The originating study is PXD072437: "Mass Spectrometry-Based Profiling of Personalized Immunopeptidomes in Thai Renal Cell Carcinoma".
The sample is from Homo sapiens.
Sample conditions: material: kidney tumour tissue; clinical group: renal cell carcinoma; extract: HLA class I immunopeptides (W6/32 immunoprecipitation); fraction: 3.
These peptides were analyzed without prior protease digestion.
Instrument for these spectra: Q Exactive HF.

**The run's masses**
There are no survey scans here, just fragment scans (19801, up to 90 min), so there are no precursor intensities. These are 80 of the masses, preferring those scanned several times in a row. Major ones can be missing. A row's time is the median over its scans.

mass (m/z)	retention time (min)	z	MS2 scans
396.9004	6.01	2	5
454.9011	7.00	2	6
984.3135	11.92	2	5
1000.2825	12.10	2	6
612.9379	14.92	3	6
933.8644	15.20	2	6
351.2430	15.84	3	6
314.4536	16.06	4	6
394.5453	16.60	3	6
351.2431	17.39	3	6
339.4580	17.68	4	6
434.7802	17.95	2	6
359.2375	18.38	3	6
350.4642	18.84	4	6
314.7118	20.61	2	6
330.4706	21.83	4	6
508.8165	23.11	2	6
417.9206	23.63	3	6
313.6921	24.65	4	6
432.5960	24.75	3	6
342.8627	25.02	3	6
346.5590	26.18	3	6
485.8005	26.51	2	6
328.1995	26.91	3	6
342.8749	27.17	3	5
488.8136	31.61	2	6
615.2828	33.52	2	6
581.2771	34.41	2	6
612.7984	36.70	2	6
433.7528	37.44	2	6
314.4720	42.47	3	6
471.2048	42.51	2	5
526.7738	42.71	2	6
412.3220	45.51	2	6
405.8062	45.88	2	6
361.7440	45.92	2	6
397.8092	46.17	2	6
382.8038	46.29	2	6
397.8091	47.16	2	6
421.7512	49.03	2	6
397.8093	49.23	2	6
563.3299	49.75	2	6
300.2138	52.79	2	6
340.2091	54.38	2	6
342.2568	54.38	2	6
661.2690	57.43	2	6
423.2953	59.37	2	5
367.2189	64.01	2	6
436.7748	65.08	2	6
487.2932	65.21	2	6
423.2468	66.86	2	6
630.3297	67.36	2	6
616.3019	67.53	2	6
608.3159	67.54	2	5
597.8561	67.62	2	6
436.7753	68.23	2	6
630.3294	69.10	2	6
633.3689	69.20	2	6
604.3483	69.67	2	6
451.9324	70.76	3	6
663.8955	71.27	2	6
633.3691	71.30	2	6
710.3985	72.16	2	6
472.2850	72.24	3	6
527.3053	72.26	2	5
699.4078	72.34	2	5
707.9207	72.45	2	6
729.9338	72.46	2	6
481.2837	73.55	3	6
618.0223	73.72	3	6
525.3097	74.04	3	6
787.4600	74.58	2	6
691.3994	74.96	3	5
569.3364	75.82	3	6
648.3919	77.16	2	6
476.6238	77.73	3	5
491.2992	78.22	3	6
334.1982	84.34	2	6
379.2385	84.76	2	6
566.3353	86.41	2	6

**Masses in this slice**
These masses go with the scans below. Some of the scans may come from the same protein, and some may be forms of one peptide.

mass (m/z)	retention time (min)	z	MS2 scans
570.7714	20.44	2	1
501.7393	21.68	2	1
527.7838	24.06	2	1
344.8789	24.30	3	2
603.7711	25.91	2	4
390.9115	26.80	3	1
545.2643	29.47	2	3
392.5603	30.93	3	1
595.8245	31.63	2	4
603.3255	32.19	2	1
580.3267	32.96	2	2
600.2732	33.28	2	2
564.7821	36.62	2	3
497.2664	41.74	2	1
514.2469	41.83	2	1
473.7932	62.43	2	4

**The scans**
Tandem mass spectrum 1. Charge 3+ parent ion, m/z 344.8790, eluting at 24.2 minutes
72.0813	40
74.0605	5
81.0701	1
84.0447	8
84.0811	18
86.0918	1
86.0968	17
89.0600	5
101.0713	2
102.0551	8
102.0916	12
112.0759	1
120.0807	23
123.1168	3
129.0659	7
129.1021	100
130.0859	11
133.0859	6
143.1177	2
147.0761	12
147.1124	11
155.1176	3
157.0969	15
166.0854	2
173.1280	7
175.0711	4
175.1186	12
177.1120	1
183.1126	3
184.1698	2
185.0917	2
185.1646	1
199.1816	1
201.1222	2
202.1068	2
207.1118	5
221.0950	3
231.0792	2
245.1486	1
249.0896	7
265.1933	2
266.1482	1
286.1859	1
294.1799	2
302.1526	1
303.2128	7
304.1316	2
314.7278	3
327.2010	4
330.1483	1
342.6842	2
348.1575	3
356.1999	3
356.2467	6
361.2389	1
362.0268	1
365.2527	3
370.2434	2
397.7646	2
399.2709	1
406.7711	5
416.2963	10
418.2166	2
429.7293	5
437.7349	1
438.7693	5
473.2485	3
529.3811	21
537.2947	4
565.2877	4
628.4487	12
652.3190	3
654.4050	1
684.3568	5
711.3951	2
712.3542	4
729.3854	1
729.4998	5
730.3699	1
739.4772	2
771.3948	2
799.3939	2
Fragment matches:
m/z 175.1186: y1
m/z 303.2128: y2
m/z 416.2963: y3
m/z 529.3811: y4
m/z 265.1933: y4^2
m/z 628.4487: y5
m/z 314.7278: y5^2
m/z 729.4998: y6
m/z 365.2527: y6^2
m/z 438.7693: y7^2
m/z 157.0969: b2
m/z 304.1316: b3
m/z 286.1859: y2-NH3
m/z 399.2709: y3-NH3
m/z 356.2467: y6-H2O^2
m/z 406.7711: y7-CH4SO^2
m/z 129.1021: a2
m/z 173.1280: internal TV-CO
m/z 183.1126: internal TV-H2O
m/z 201.1222: internal TV
m/z 221.0950: internal M[Oxidation]T-CO
m/z 231.0792: internal M[Oxidation]T-H2O
m/z 249.0896: internal M[Oxidation]T
m/z 330.1483: internal VM[Oxidation]T-H2O
m/z 348.1575: internal VM[Oxidation]T
m/z 72.0813: imm(V)
m/z 74.0605: imm(T)
m/z 84.0811: imm(K-NH3)
m/z 86.0968: imm(L/I)
Leading candidate: GVM[Oxidation]TVLIKR
Assignment confidence: 0.99
Next best: n/a

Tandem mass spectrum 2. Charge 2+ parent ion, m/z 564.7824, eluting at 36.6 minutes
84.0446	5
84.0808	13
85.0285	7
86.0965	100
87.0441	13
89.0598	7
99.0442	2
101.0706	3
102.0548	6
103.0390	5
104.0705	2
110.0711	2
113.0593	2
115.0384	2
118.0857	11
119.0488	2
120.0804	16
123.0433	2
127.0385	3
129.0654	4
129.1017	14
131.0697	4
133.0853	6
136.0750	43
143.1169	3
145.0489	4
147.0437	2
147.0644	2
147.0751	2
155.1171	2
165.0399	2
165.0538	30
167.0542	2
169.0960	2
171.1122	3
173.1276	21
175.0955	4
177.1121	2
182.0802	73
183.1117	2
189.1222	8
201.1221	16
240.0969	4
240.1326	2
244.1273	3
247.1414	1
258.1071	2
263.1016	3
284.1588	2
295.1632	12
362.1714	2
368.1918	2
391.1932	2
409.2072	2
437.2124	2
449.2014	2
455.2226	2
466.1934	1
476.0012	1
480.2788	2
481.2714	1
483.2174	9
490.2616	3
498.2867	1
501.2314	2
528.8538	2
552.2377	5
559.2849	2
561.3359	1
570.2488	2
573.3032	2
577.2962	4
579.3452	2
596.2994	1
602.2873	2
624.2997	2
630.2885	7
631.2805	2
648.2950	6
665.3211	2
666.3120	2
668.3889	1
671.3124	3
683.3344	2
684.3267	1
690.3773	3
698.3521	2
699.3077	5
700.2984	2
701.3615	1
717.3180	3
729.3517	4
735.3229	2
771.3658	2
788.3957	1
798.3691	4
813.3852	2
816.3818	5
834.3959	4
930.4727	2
Fragment matches:
m/z 182.0802: y1
m/z 295.1632: y2
m/z 258.1071: b2
m/z 501.2314: b4
m/z 648.2950: b5
m/z 834.3959: b7
m/z 240.0969: b2-H2O
m/z 368.1918: b3-H2O
m/z 483.2174: b4-H2O
m/z 630.2885: b5-H2O
m/z 729.3517: b6-H2O
m/z 816.3818: b7-H2O
m/z 102.0548: a1
m/z 173.1276: internal SL-CO
m/z 183.1117: internal SL-H2O
m/z 201.1221: internal SL
m/z 244.1273: internal KD
m/z 247.1414: internal FV
m/z 263.1016: internal DF
m/z 362.1714: internal DFV
m/z 391.1932: internal KDF
m/z 449.2014: internal DFVS
m/z 490.2616: internal KDFV
m/z 84.0446: imm(E-H2O)
m/z 84.0808: imm(K-NH3)
m/z 86.0965: imm(L/I)
m/z 101.0706: imm(Q)
m/z 120.0804: imm(F)
m/z 136.0750: imm(Y)
Leading candidate: EQKDFVSLY
Assignment confidence: 0.99
Next best: n/a

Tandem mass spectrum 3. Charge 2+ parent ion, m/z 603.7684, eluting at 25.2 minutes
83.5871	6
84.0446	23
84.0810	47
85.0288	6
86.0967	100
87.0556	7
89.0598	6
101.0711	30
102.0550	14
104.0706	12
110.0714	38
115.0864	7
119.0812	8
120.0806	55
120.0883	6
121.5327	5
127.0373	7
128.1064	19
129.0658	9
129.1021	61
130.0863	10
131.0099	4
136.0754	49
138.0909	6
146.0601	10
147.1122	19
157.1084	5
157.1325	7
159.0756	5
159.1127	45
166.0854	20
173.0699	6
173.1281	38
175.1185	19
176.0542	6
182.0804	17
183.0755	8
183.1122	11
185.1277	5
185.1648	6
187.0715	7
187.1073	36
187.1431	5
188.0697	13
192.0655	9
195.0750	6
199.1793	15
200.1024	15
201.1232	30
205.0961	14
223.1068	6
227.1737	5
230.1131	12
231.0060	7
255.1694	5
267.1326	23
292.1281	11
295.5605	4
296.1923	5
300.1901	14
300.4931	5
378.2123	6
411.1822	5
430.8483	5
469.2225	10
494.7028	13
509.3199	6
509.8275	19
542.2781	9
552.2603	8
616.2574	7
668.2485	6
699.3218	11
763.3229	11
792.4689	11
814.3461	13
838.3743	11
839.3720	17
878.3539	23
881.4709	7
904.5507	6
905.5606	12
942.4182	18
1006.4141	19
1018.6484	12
Fragment matches:
m/z 175.1185: y1
m/z 469.2225: y3
m/z 616.2574: y4
m/z 763.3229: y5
m/z 878.3539: y6
m/z 1006.4141: y7
m/z 201.1232: b2
m/z 157.1084: y1-H2O
m/z 552.2603: y4-CH4SO
m/z 699.3218: y5-CH4SO
m/z 814.3461: y6-CH4SO
m/z 942.4182: y7-CH4SO
m/z 494.7028: y7-H2O^2
m/z 183.1122: b2-H2O
m/z 173.1281: a2
m/z 84.0446: imm(Q-NH3)
m/z 101.0711: imm(Q)
m/z 120.0806: imm(F)
m/z 136.0754: imm(Y)
Leading candidate: VTQDFM[Oxidation]MYR
Assignment confidence: 0.85
Next best: VTQDFMM[Oxidation]YR, probability 0.10
The peaks do not settle the modification site.

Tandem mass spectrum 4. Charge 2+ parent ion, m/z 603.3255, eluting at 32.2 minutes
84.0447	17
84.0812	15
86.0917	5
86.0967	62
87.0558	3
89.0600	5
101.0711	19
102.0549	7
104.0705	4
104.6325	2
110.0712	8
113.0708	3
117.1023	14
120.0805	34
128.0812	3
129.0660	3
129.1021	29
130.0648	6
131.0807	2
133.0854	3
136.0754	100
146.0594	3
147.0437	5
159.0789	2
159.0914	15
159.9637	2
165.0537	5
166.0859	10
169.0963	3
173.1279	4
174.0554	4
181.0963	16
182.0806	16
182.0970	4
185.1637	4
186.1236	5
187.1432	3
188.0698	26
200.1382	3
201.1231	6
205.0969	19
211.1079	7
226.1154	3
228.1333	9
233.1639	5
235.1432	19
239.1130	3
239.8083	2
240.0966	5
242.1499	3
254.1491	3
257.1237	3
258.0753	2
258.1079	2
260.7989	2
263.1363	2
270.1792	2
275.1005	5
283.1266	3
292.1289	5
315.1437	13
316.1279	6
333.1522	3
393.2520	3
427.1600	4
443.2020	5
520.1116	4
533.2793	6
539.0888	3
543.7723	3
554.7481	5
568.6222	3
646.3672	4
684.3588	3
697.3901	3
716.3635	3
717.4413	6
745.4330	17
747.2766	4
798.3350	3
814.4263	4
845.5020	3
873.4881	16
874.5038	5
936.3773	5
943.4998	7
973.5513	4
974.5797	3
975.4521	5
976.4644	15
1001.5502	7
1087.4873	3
Fragment matches:
m/z 205.0969: y1
m/z 333.1522: y2
m/z 943.4998: y7
m/z 263.1363: b2
m/z 533.2793: b4
m/z 646.3672: b5
m/z 745.4330: b6
m/z 873.4881: b7
m/z 1001.5502: b8
m/z 315.1437: y2-H2O
m/z 316.1279: y2-NH3
m/z 443.2020: y3-H2O
m/z 235.1432: a2
m/z 717.4413: a6
m/z 845.5020: a7
m/z 973.5513: a8
m/z 84.0447: imm(Q-NH3)
m/z 86.0967: imm(L/I)
m/z 87.0558: imm(N)
m/z 101.0711: imm(Q)
m/z 136.0754: imm(Y)
m/z 159.0914: imm(W)
m/z 874.5038: b7 13C
Leading candidate: YVNRIVQQW
Assignment confidence: 0.99
Next best: n/a

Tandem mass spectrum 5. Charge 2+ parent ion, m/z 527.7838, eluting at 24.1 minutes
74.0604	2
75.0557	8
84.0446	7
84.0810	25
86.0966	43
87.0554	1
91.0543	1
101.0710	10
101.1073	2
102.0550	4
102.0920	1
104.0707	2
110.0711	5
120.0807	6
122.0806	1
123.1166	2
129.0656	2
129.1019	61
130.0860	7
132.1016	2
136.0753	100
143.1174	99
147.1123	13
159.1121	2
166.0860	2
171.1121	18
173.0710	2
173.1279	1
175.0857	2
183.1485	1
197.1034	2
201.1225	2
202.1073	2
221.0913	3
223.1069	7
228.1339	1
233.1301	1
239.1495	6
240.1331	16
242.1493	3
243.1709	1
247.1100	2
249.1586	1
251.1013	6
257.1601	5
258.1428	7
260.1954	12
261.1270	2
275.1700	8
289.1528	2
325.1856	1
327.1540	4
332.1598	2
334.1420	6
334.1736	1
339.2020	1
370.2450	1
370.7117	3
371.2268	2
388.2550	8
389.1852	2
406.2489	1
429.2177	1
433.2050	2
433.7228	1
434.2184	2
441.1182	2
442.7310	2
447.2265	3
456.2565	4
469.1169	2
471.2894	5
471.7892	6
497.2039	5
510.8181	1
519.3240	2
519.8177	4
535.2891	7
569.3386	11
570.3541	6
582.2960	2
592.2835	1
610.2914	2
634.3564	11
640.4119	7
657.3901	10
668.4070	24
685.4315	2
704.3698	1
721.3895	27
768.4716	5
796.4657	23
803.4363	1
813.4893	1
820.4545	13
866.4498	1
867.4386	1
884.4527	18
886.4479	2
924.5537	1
Fragment matches:
m/z 147.1123: y1
m/z 275.1700: y2
m/z 388.2550: y3
m/z 535.2891: y4
m/z 634.3564: y5
m/z 721.3895: y6
m/z 884.4527: y7
m/z 442.7310: y7^2
m/z 171.1121: b2
m/z 334.1736: b3
m/z 129.1019: y1-H2O
m/z 130.0860: y1-NH3
m/z 257.1601: y2-H2O
m/z 258.1428: y2-NH3
m/z 370.2450: y3-H2O
m/z 371.2268: y3-NH3
m/z 471.2894: y4-CH4SO
m/z 570.3541: y5-CH4SO
m/z 657.3901: y6-CH4SO
m/z 820.4545: y7-CH4SO
m/z 433.7228: y7-H2O^2
m/z 434.2184: y7-NH3^2
m/z 143.1174: a2
m/z 223.1069: internal YS-CO
m/z 233.1301: internal M[Oxidation]I-CO
m/z 242.1493: internal IQ
m/z 247.1100: internal VM[Oxidation]
m/z 251.1013: internal YS
m/z 261.1270: internal M[Oxidation]I
m/z 334.1420: internal SVM[Oxidation]
m/z 389.1852: internal M[Oxidation]IQ
m/z 447.2265: internal SVM[Oxidation]I
m/z 497.2039: internal YSVM[Oxidation]
m/z 84.0446: imm(Q-NH3)
m/z 84.0810: imm(K-NH3)
m/z 86.0966: imm(L/I)
m/z 101.0710: imm(Q)
m/z 101.1073: imm(K)
m/z 136.0753: imm(Y)
Leading candidate: GIYSVM[Oxidation]IQK
Assignment confidence: 0.99
Next best: n/a

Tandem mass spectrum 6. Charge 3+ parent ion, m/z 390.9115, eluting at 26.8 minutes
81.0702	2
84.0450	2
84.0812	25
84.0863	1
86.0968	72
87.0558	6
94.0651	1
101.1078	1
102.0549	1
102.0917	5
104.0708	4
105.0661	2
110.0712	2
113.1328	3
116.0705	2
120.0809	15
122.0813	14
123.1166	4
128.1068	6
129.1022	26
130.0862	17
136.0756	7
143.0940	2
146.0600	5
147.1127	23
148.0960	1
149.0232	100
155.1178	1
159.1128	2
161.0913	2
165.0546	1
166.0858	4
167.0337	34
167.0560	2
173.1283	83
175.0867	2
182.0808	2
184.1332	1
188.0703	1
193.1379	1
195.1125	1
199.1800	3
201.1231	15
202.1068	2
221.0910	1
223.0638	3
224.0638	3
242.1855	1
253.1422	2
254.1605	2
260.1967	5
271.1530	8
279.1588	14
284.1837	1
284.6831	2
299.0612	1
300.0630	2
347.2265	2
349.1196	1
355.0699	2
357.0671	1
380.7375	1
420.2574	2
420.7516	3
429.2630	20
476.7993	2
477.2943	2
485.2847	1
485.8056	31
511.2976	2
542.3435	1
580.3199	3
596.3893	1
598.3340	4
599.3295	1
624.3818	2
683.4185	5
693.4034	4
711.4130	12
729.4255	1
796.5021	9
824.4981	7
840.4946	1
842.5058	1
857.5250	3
Fragment matches:
m/z 147.1127: y1
m/z 260.1967: y2
m/z 347.2265: y3
m/z 380.7375: y7^2
m/z 857.5250: y8
m/z 429.2630: y8^2
m/z 485.8056: y9^2
m/z 542.3435: y10^2
m/z 201.1231: b2
m/z 284.1837: b5^2
m/z 624.3818: b6
m/z 711.4130: b7
m/z 824.4981: b8
m/z 129.1022: y1-H2O
m/z 130.0862: y1-NH3
m/z 242.1855: y2-H2O
m/z 840.4946: y8-NH3
m/z 420.2574: y8-H2O^2
m/z 420.7516: y8-NH3^2
m/z 476.7993: y9-H2O^2
m/z 477.2943: y9-NH3^2
m/z 693.4034: b7-H2O
m/z 173.1283: a2
m/z 596.3893: a6
m/z 683.4185: a7
m/z 796.5021: a8
m/z 254.1605: internal PR
m/z 511.2976: internal PRGSL
m/z 598.3340: internal PRGSLS
m/z 84.0812: imm(K-NH3)
m/z 86.0968: imm(L/I)
m/z 101.1078: imm(K)
m/z 599.3295: internal PRGSLS 13C
Leading candidate: SIIPRGSLSLK
Assignment confidence: 0.99
Next best: n/a

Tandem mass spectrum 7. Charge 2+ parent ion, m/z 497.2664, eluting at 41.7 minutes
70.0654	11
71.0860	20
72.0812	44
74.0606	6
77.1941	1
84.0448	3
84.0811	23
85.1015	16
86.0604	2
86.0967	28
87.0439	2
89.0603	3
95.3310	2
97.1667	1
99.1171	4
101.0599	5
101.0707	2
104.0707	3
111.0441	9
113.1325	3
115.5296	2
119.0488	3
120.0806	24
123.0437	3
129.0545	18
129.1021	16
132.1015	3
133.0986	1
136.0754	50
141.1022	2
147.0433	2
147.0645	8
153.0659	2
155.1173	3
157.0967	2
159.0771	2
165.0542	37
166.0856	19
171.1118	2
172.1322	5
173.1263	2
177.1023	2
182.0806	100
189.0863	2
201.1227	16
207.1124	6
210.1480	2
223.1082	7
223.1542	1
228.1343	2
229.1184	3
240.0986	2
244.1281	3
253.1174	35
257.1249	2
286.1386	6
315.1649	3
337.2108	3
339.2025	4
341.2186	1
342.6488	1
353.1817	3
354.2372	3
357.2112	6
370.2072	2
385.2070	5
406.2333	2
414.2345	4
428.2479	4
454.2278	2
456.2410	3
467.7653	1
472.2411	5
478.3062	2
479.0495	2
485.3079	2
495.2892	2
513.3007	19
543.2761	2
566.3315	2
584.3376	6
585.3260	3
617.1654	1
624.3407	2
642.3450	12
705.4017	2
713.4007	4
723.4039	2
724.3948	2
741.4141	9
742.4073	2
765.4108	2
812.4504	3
Fragment matches:
m/z 182.0806: y1
m/z 253.1174: y2
m/z 765.4108: y7
m/z 229.1184: b2
m/z 357.2112: b3
m/z 472.2411: b4
m/z 585.3260: b5
m/z 642.3450: b6
m/z 741.4141: b7
m/z 812.4504: b8
m/z 339.2025: b3-H2O
m/z 454.2278: b4-H2O
m/z 624.3407: b6-H2O
m/z 723.4039: b7-H2O
m/z 724.3948: b7-NH3
m/z 201.1227: a2
m/z 129.1021: internal GV-CO
m/z 157.0967: internal GV
m/z 171.1118: internal LG
m/z 228.1343: internal GVA
m/z 244.1281: internal KD
m/z 286.1386: internal DLG
m/z 341.2186: internal LGVA
m/z 385.2070: internal DLGV
m/z 414.2345: internal KDLG
m/z 72.0812: imm(V)
m/z 84.0811: imm(K-NH3)
m/z 86.0967: imm(L/I)
m/z 136.0754: imm(Y)
m/z 742.4073: b7 13C
Leading candidate: DLKDLGVAY
Assignment confidence: 0.99
Next best: n/a

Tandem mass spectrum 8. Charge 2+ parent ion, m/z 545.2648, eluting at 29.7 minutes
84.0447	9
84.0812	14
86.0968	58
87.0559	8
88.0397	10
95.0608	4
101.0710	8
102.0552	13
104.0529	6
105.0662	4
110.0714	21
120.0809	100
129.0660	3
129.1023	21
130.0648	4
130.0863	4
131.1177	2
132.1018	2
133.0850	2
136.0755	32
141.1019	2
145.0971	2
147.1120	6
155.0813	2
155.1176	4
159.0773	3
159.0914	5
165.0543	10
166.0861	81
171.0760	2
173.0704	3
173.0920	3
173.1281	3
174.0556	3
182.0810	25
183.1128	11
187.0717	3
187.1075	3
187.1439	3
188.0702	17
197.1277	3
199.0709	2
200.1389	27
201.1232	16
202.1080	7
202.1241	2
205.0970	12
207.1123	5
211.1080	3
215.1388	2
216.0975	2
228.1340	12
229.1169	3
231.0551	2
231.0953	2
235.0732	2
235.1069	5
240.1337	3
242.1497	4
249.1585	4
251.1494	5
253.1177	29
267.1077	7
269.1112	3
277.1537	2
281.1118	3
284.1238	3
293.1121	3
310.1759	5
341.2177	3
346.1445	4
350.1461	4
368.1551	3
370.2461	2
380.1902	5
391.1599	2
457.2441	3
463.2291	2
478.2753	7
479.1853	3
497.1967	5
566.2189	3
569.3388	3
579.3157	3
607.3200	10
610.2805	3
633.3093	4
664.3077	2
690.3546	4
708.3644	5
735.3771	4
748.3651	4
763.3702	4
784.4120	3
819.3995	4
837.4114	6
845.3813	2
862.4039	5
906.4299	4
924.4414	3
Fragment matches:
m/z 166.0861: y1
m/z 253.1177: y2
m/z 228.1340: b2
m/z 341.2177: b3
m/z 478.2753: b4
m/z 607.3200: b5
m/z 708.3644: b6
m/z 837.4114: b7
m/z 924.4414: b8
m/z 235.1069: y2-H2O
m/z 211.1080: b2-NH3
m/z 690.3546: b6-H2O
m/z 819.3995: b7-H2O
m/z 906.4299: b8-H2O
m/z 87.0559: a1
m/z 200.1389: a2
m/z 579.3157: a5
m/z 231.0953: internal ET
m/z 251.1494: internal IH
m/z 267.1077: internal HE
m/z 350.1461: internal HET-H2O
m/z 368.1551: internal HET
m/z 380.1902: internal IHE
m/z 497.1967: internal HETE
m/z 84.0447: imm(E-H2O)
m/z 86.0968: imm(L/I)
m/z 102.0552: imm(E)
m/z 110.0714: imm(H)
m/z 120.0809: imm(F)
Leading candidate: NLIHETESF
Assignment confidence: 0.99
Next best: n/a

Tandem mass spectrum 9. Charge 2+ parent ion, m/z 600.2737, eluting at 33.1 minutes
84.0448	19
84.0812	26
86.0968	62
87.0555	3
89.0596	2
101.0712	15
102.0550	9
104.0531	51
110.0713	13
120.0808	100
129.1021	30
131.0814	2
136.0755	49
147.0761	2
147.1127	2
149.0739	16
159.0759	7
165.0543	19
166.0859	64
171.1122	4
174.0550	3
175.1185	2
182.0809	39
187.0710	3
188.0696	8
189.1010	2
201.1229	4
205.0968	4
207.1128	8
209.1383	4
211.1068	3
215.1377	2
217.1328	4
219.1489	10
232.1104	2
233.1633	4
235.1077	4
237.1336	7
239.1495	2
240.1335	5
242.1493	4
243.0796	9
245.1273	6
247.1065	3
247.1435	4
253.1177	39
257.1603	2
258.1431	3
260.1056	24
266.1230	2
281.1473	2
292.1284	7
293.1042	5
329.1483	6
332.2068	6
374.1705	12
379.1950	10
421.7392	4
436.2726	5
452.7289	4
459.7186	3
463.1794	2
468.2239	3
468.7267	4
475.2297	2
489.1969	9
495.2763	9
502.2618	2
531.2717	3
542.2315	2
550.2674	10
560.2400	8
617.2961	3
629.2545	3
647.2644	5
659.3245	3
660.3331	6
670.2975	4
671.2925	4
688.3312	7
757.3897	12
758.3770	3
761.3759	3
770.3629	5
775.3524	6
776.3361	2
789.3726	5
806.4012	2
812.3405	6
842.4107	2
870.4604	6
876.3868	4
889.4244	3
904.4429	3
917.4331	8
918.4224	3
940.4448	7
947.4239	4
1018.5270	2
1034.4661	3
Fragment matches:
m/z 166.0859: y1
m/z 253.1177: y2
m/z 812.3405: y7
m/z 940.4448: y8
m/z 260.1056: b2
m/z 761.3759: b6
m/z 876.3868: b7
m/z 947.4239: b8
m/z 1034.4661: b9
m/z 235.1077: y2-H2O
m/z 243.0796: b2-NH3
m/z 468.2239: b4-NH3
m/z 232.1104: a2
m/z 374.1705: internal PFE
m/z 463.1794: internal FEDA
m/z 489.1969: internal PFED
m/z 502.2618: internal KPFE
m/z 560.2400: internal PFEDA
m/z 647.2644: internal PFEDAS
m/z 84.0448: imm(E-H2O)
m/z 84.0812: imm(K-NH3)
m/z 101.0712: imm(Q)
m/z 102.0550: imm(E)
m/z 104.0531: imm(M)
m/z 120.0808: imm(F)
Leading candidate: MQKPFEDASF
Assignment confidence: 0.99
Next best: n/a

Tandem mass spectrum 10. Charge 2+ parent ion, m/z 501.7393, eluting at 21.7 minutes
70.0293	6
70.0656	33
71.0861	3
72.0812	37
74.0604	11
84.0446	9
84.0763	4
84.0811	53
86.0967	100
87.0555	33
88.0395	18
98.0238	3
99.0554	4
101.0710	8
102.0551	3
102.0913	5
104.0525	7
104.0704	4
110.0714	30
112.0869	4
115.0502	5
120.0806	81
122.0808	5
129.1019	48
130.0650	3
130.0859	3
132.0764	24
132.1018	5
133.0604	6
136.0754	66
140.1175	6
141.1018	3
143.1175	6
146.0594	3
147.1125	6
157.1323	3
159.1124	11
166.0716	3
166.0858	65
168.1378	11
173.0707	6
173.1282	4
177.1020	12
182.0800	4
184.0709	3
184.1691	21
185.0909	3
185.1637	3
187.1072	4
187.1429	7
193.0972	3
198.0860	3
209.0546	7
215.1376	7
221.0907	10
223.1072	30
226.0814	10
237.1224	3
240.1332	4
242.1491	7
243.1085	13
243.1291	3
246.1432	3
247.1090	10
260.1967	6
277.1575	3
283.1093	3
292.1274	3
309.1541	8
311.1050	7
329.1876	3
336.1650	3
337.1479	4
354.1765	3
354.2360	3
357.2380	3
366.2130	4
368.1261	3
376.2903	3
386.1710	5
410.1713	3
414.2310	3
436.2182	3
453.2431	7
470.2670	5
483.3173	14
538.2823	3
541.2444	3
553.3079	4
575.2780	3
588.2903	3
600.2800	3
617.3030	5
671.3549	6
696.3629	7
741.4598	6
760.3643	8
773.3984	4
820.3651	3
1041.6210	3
Fragment matches:
m/z 166.0858: y1
m/z 223.1072: y2
m/z 386.1710: y3
m/z 760.3643: y6
m/z 243.1085: b2
m/z 470.2670: b4
m/z 617.3030: b5
m/z 309.1541: b5^2
m/z 696.3629: y6-CH4SO
m/z 226.0814: b2-NH3
m/z 354.1765: b3-NH3
m/z 453.2431: b4-NH3
m/z 553.3079: b5-CH4SO
m/z 600.2800: b5-NH3
m/z 773.3984: b7-CH4SO
m/z 820.3651: b7-NH3
m/z 87.0555: a1
m/z 368.1261: internal M[Oxidation]YG
m/z 410.1713: internal VM[Oxidation]Y
m/z 72.0812: imm(V)
m/z 84.0446: imm(Q-NH3)
m/z 84.0811: imm(K-NH3)
m/z 101.0710: imm(Q)
m/z 104.0525: imm(M)
m/z 120.0806: imm(F)
m/z 136.0754: imm(Y)
Leading candidate: NQKVM[Oxidation]YGF
Assignment confidence: 0.99
Next best: n/a

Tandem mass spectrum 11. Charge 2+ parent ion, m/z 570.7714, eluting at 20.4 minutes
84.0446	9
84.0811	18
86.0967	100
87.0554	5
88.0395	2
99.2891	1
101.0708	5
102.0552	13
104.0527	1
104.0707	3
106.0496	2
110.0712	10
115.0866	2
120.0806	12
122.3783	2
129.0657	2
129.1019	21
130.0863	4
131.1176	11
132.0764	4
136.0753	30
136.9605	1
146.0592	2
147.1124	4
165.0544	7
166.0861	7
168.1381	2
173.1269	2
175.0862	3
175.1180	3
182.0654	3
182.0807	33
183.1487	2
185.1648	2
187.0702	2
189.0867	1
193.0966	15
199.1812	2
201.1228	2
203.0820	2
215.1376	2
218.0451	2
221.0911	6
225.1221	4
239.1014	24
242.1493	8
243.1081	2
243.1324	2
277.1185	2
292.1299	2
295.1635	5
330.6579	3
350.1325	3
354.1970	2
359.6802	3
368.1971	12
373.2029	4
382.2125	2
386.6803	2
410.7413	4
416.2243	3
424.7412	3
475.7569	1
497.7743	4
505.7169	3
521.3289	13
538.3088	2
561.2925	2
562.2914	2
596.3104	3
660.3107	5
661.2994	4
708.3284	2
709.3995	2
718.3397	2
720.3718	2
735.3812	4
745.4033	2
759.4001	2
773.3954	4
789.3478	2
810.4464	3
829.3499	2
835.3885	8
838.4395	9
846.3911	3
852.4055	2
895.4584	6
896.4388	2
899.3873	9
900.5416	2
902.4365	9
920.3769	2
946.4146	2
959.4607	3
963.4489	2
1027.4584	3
Fragment matches:
m/z 182.0807: y1
m/z 239.1014: y2
m/z 899.3873: y7
m/z 242.1493: b2
m/z 660.3107: b5
m/z 330.6579: b5^2
m/z 773.3954: b6
m/z 902.4365: b7
m/z 959.4607: b8
m/z 221.0911: y2-H2O
m/z 350.1325: y3-H2O
m/z 835.3885: y7-CH4SO
m/z 963.4489: y8-CH4SO
m/z 505.7169: y8-NH3^2
m/z 225.1221: b2-NH3
m/z 596.3104: b5-CH4SO
m/z 709.3995: b6-CH4SO
m/z 838.4395: b7-CH4SO
m/z 895.4584: b8-CH4SO
m/z 745.4033: a6
m/z 187.0702: internal EG
m/z 215.1376: internal LE-CO
m/z 243.1324: internal LE
m/z 84.0446: imm(E-H2O)
m/z 86.0967: imm(L/I)
m/z 88.0395: imm(D)
m/z 101.0708: imm(Q)
m/z 102.0552: imm(E)
m/z 104.0527: imm(M)
m/z 136.0753: imm(Y)
Leading candidate: IQM[Oxidation]RDLEGY
Assignment confidence: 0.99
Next best: n/a

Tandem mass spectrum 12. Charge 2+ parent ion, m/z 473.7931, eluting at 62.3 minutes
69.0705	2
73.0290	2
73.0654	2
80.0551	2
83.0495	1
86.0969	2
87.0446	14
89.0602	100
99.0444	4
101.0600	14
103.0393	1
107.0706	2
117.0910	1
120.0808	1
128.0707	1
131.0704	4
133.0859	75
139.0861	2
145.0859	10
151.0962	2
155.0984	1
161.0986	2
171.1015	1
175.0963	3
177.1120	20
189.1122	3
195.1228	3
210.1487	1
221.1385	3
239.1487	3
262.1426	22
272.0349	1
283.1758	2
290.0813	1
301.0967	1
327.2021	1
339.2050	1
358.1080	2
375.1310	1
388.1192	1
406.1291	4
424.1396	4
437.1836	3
Fragment matches: no assignments
Leading candidate: no peptide assigned

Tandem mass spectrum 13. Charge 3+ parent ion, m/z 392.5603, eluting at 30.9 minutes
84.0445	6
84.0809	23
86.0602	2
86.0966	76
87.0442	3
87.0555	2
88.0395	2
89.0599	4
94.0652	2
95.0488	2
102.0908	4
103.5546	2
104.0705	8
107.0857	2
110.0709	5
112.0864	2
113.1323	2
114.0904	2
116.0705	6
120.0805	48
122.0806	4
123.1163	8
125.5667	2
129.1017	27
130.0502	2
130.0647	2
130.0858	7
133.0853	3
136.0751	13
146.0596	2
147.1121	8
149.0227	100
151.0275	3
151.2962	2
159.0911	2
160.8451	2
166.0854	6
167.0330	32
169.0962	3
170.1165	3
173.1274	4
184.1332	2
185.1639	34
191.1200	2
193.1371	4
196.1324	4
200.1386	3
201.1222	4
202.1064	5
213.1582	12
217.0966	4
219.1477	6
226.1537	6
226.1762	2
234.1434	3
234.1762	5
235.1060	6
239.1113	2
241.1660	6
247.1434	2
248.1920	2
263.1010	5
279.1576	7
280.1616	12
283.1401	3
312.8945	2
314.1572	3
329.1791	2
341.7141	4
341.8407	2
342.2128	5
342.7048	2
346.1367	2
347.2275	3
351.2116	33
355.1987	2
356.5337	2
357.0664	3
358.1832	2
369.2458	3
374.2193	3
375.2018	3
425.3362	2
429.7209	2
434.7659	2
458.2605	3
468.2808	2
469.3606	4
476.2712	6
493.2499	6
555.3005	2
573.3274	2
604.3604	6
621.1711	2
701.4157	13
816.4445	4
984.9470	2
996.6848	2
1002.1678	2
Fragment matches:
m/z 147.1121: y1
m/z 234.1434: y2
m/z 347.2275: y3
m/z 476.2712: y4
m/z 604.3604: y5
m/z 701.4157: y6
m/z 351.2116: y6^2
m/z 816.4445: y7
m/z 213.1582: b2
m/z 129.1017: y1-H2O
m/z 130.0858: y1-NH3
m/z 458.2605: y4-H2O
m/z 342.2128: b3-H2O
m/z 185.1639: a2
m/z 355.1987: internal PKE
m/z 468.2808: internal PKEL
m/z 84.0445: imm(E-H2O)
m/z 84.0809: imm(K-NH3)
m/z 86.0966: imm(L/I)
m/z 88.0395: imm(D)
m/z 120.0805: imm(F)
Leading candidate: LVFDPKELSK
Assignment confidence: 0.99
Next best: n/a

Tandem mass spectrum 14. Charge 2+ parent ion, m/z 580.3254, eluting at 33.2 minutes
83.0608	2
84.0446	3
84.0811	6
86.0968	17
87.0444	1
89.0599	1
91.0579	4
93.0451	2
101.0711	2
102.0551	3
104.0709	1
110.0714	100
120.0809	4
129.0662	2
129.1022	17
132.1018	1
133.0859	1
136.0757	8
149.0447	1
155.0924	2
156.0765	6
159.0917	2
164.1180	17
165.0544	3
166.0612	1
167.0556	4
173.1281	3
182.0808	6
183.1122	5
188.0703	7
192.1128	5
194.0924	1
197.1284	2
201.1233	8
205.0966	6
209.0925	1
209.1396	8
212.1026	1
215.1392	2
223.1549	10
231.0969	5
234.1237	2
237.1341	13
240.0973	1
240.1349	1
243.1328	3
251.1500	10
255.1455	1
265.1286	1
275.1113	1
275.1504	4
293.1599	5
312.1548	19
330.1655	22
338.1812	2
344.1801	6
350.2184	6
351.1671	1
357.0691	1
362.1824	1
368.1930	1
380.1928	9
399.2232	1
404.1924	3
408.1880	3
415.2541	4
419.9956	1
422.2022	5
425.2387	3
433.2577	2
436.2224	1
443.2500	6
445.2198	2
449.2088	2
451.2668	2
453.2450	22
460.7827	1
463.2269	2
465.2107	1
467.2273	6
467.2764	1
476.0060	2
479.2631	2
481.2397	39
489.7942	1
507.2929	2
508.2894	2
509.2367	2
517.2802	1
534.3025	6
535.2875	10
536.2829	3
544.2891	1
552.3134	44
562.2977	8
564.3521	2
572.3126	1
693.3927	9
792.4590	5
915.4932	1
Fragment matches:
m/z 182.0808: y1
m/z 338.1812: y2
m/z 451.2668: y3
m/z 564.3521: y4
m/z 693.3927: y5
m/z 792.4590: y6
m/z 460.7827: y7^2
m/z 240.0973: b2
m/z 368.1930: b3
m/z 489.7942: b8^2
m/z 433.2577: y3-H2O
m/z 351.1671: b3-NH3
m/z 84.0446: a1
m/z 212.1026: a2
m/z 84.0811: imm(K-NH3)
m/z 86.0968: imm(L/I)
m/z 101.0711: imm(Q)
m/z 102.0551: imm(E)
m/z 136.0757: imm(Y)
Leading candidate: [Gln->pyro-Glu]-QQKVELLRY
Assignment confidence: 0.90
Next best: n/a

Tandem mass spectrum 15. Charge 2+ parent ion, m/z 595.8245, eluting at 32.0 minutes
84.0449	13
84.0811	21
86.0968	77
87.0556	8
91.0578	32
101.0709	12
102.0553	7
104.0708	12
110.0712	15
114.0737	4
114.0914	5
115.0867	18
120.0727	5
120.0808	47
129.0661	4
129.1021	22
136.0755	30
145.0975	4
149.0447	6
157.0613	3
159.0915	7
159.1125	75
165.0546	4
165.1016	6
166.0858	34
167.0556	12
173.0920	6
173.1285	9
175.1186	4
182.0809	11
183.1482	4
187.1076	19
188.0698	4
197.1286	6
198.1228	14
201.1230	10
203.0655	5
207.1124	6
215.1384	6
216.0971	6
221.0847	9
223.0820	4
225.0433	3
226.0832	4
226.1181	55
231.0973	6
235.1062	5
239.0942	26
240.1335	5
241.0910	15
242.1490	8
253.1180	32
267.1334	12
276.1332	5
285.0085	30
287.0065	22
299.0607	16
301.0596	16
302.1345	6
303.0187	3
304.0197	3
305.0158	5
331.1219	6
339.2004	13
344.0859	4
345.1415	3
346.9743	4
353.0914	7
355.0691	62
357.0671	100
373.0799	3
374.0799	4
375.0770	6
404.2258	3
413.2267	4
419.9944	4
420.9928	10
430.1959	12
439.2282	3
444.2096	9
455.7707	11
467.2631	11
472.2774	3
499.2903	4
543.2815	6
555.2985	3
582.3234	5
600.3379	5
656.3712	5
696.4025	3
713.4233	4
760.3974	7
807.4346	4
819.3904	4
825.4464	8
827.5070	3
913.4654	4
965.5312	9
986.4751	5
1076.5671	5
Fragment matches:
m/z 166.0858: y1
m/z 253.1180: y2
m/z 965.5312: y8
m/z 226.1181: b2
m/z 339.2004: b3
m/z 467.2631: b4
m/z 696.4025: b6
m/z 825.4464: b7
m/z 413.2267: b7^2
m/z 235.1062: y2-H2O
m/z 1076.5671: y9-NH3
m/z 807.4346: b7-H2O
m/z 404.2258: b7-H2O^2
m/z 198.1228: a2
m/z 472.2774: internal KTEI
m/z 84.0449: imm(E-H2O)
m/z 84.0811: imm(K-NH3)
m/z 86.0968: imm(L/I)
m/z 101.0709: imm(Q)
m/z 102.0553: imm(E)
m/z 120.0808: imm(F)
Leading candidate: PQIQKTEISF
Assignment confidence: 0.99
Next best: n/a

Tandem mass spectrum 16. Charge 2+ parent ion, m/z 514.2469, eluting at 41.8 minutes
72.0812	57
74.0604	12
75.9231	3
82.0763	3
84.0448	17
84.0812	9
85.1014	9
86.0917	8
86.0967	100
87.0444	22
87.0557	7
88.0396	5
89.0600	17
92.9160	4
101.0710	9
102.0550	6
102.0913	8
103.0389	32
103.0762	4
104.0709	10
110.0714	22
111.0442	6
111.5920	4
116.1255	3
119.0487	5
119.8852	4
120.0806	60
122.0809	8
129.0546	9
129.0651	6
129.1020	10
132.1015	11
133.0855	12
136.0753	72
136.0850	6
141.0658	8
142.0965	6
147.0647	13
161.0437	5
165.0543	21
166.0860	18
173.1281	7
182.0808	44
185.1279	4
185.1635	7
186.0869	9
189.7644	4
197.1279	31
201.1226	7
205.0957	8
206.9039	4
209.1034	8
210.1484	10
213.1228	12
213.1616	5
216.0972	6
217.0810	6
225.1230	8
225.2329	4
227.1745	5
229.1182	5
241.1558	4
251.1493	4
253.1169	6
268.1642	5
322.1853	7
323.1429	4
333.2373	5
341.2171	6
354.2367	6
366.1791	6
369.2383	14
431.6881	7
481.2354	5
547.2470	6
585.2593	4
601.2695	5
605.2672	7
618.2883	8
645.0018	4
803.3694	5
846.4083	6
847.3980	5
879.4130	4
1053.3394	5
Fragment matches:
m/z 182.0808: y1
m/z 547.2470: y4
m/z 803.3694: y7
m/z 225.1230: b2
m/z 481.2354: b5
m/z 618.2883: b6
m/z 846.4083: b8
m/z 601.2695: b6-NH3
m/z 84.0448: a1
m/z 197.1279: a2
m/z 268.1642: a3
m/z 322.1853: internal AHI
m/z 323.1429: internal NAH
m/z 366.1791: internal HID
m/z 86.0967: imm(L/I)
m/z 87.0557: imm(N)
m/z 88.0396: imm(D)
m/z 101.0710: imm(Q)
m/z 110.0714: imm(H)
m/z 136.0753: imm(Y)
m/z 847.3980: b8 13C
Leading candidate: [Gln->pyro-Glu]-QLANAHIDY
Assignment confidence: 0.95
Next best: n/a

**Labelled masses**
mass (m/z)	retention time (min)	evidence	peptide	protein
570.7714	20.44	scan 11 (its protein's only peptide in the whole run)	IQM[Oxidation]RDLEGY	NAA15 (or a close relative) (rests on one peptide)
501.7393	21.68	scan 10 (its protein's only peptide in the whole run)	NQKVM[Oxidation]YGF	DBN1 (rests on one peptide)
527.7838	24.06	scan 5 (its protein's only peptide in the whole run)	GIYSVM[Oxidation]IQK	TRPV2 (rests on one peptide)
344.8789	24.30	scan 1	GVM[Oxidation]TVLIKR	HSPA8
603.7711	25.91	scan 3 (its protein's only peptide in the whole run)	VTQDFM[Oxidation]MYR (site uncertain)	CTSH (rests on one peptide)
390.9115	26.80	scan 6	SIIPRGSLSLK	TRRAP
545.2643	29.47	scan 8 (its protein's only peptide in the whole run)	NLIHETESF	IFFO2 (rests on one peptide)
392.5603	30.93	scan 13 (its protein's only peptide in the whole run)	LVFDPKELSK	DOCK1 (rests on one peptide)
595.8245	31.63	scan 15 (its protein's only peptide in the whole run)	PQIQKTEISF	ATP1B1 (rests on one peptide)
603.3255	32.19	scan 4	YVNRIVQQW	PLOD2
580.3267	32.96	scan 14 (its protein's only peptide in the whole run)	[Gln->pyro-Glu]-QQKVELLRY	NIN (rests on one peptide)
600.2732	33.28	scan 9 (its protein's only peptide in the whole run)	MQKPFEDASF	PIN1 (rests on one peptide)
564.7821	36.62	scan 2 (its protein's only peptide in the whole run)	EQKDFVSLY	SPTLC2 (rests on one peptide)
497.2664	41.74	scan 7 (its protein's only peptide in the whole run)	DLKDLGVAY	SETX (rests on one peptide)
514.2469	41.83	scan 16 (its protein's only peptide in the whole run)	[Gln->pyro-Glu]-QLANAHIDY	HCFC2 (rests on one peptide)
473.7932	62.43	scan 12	no label	-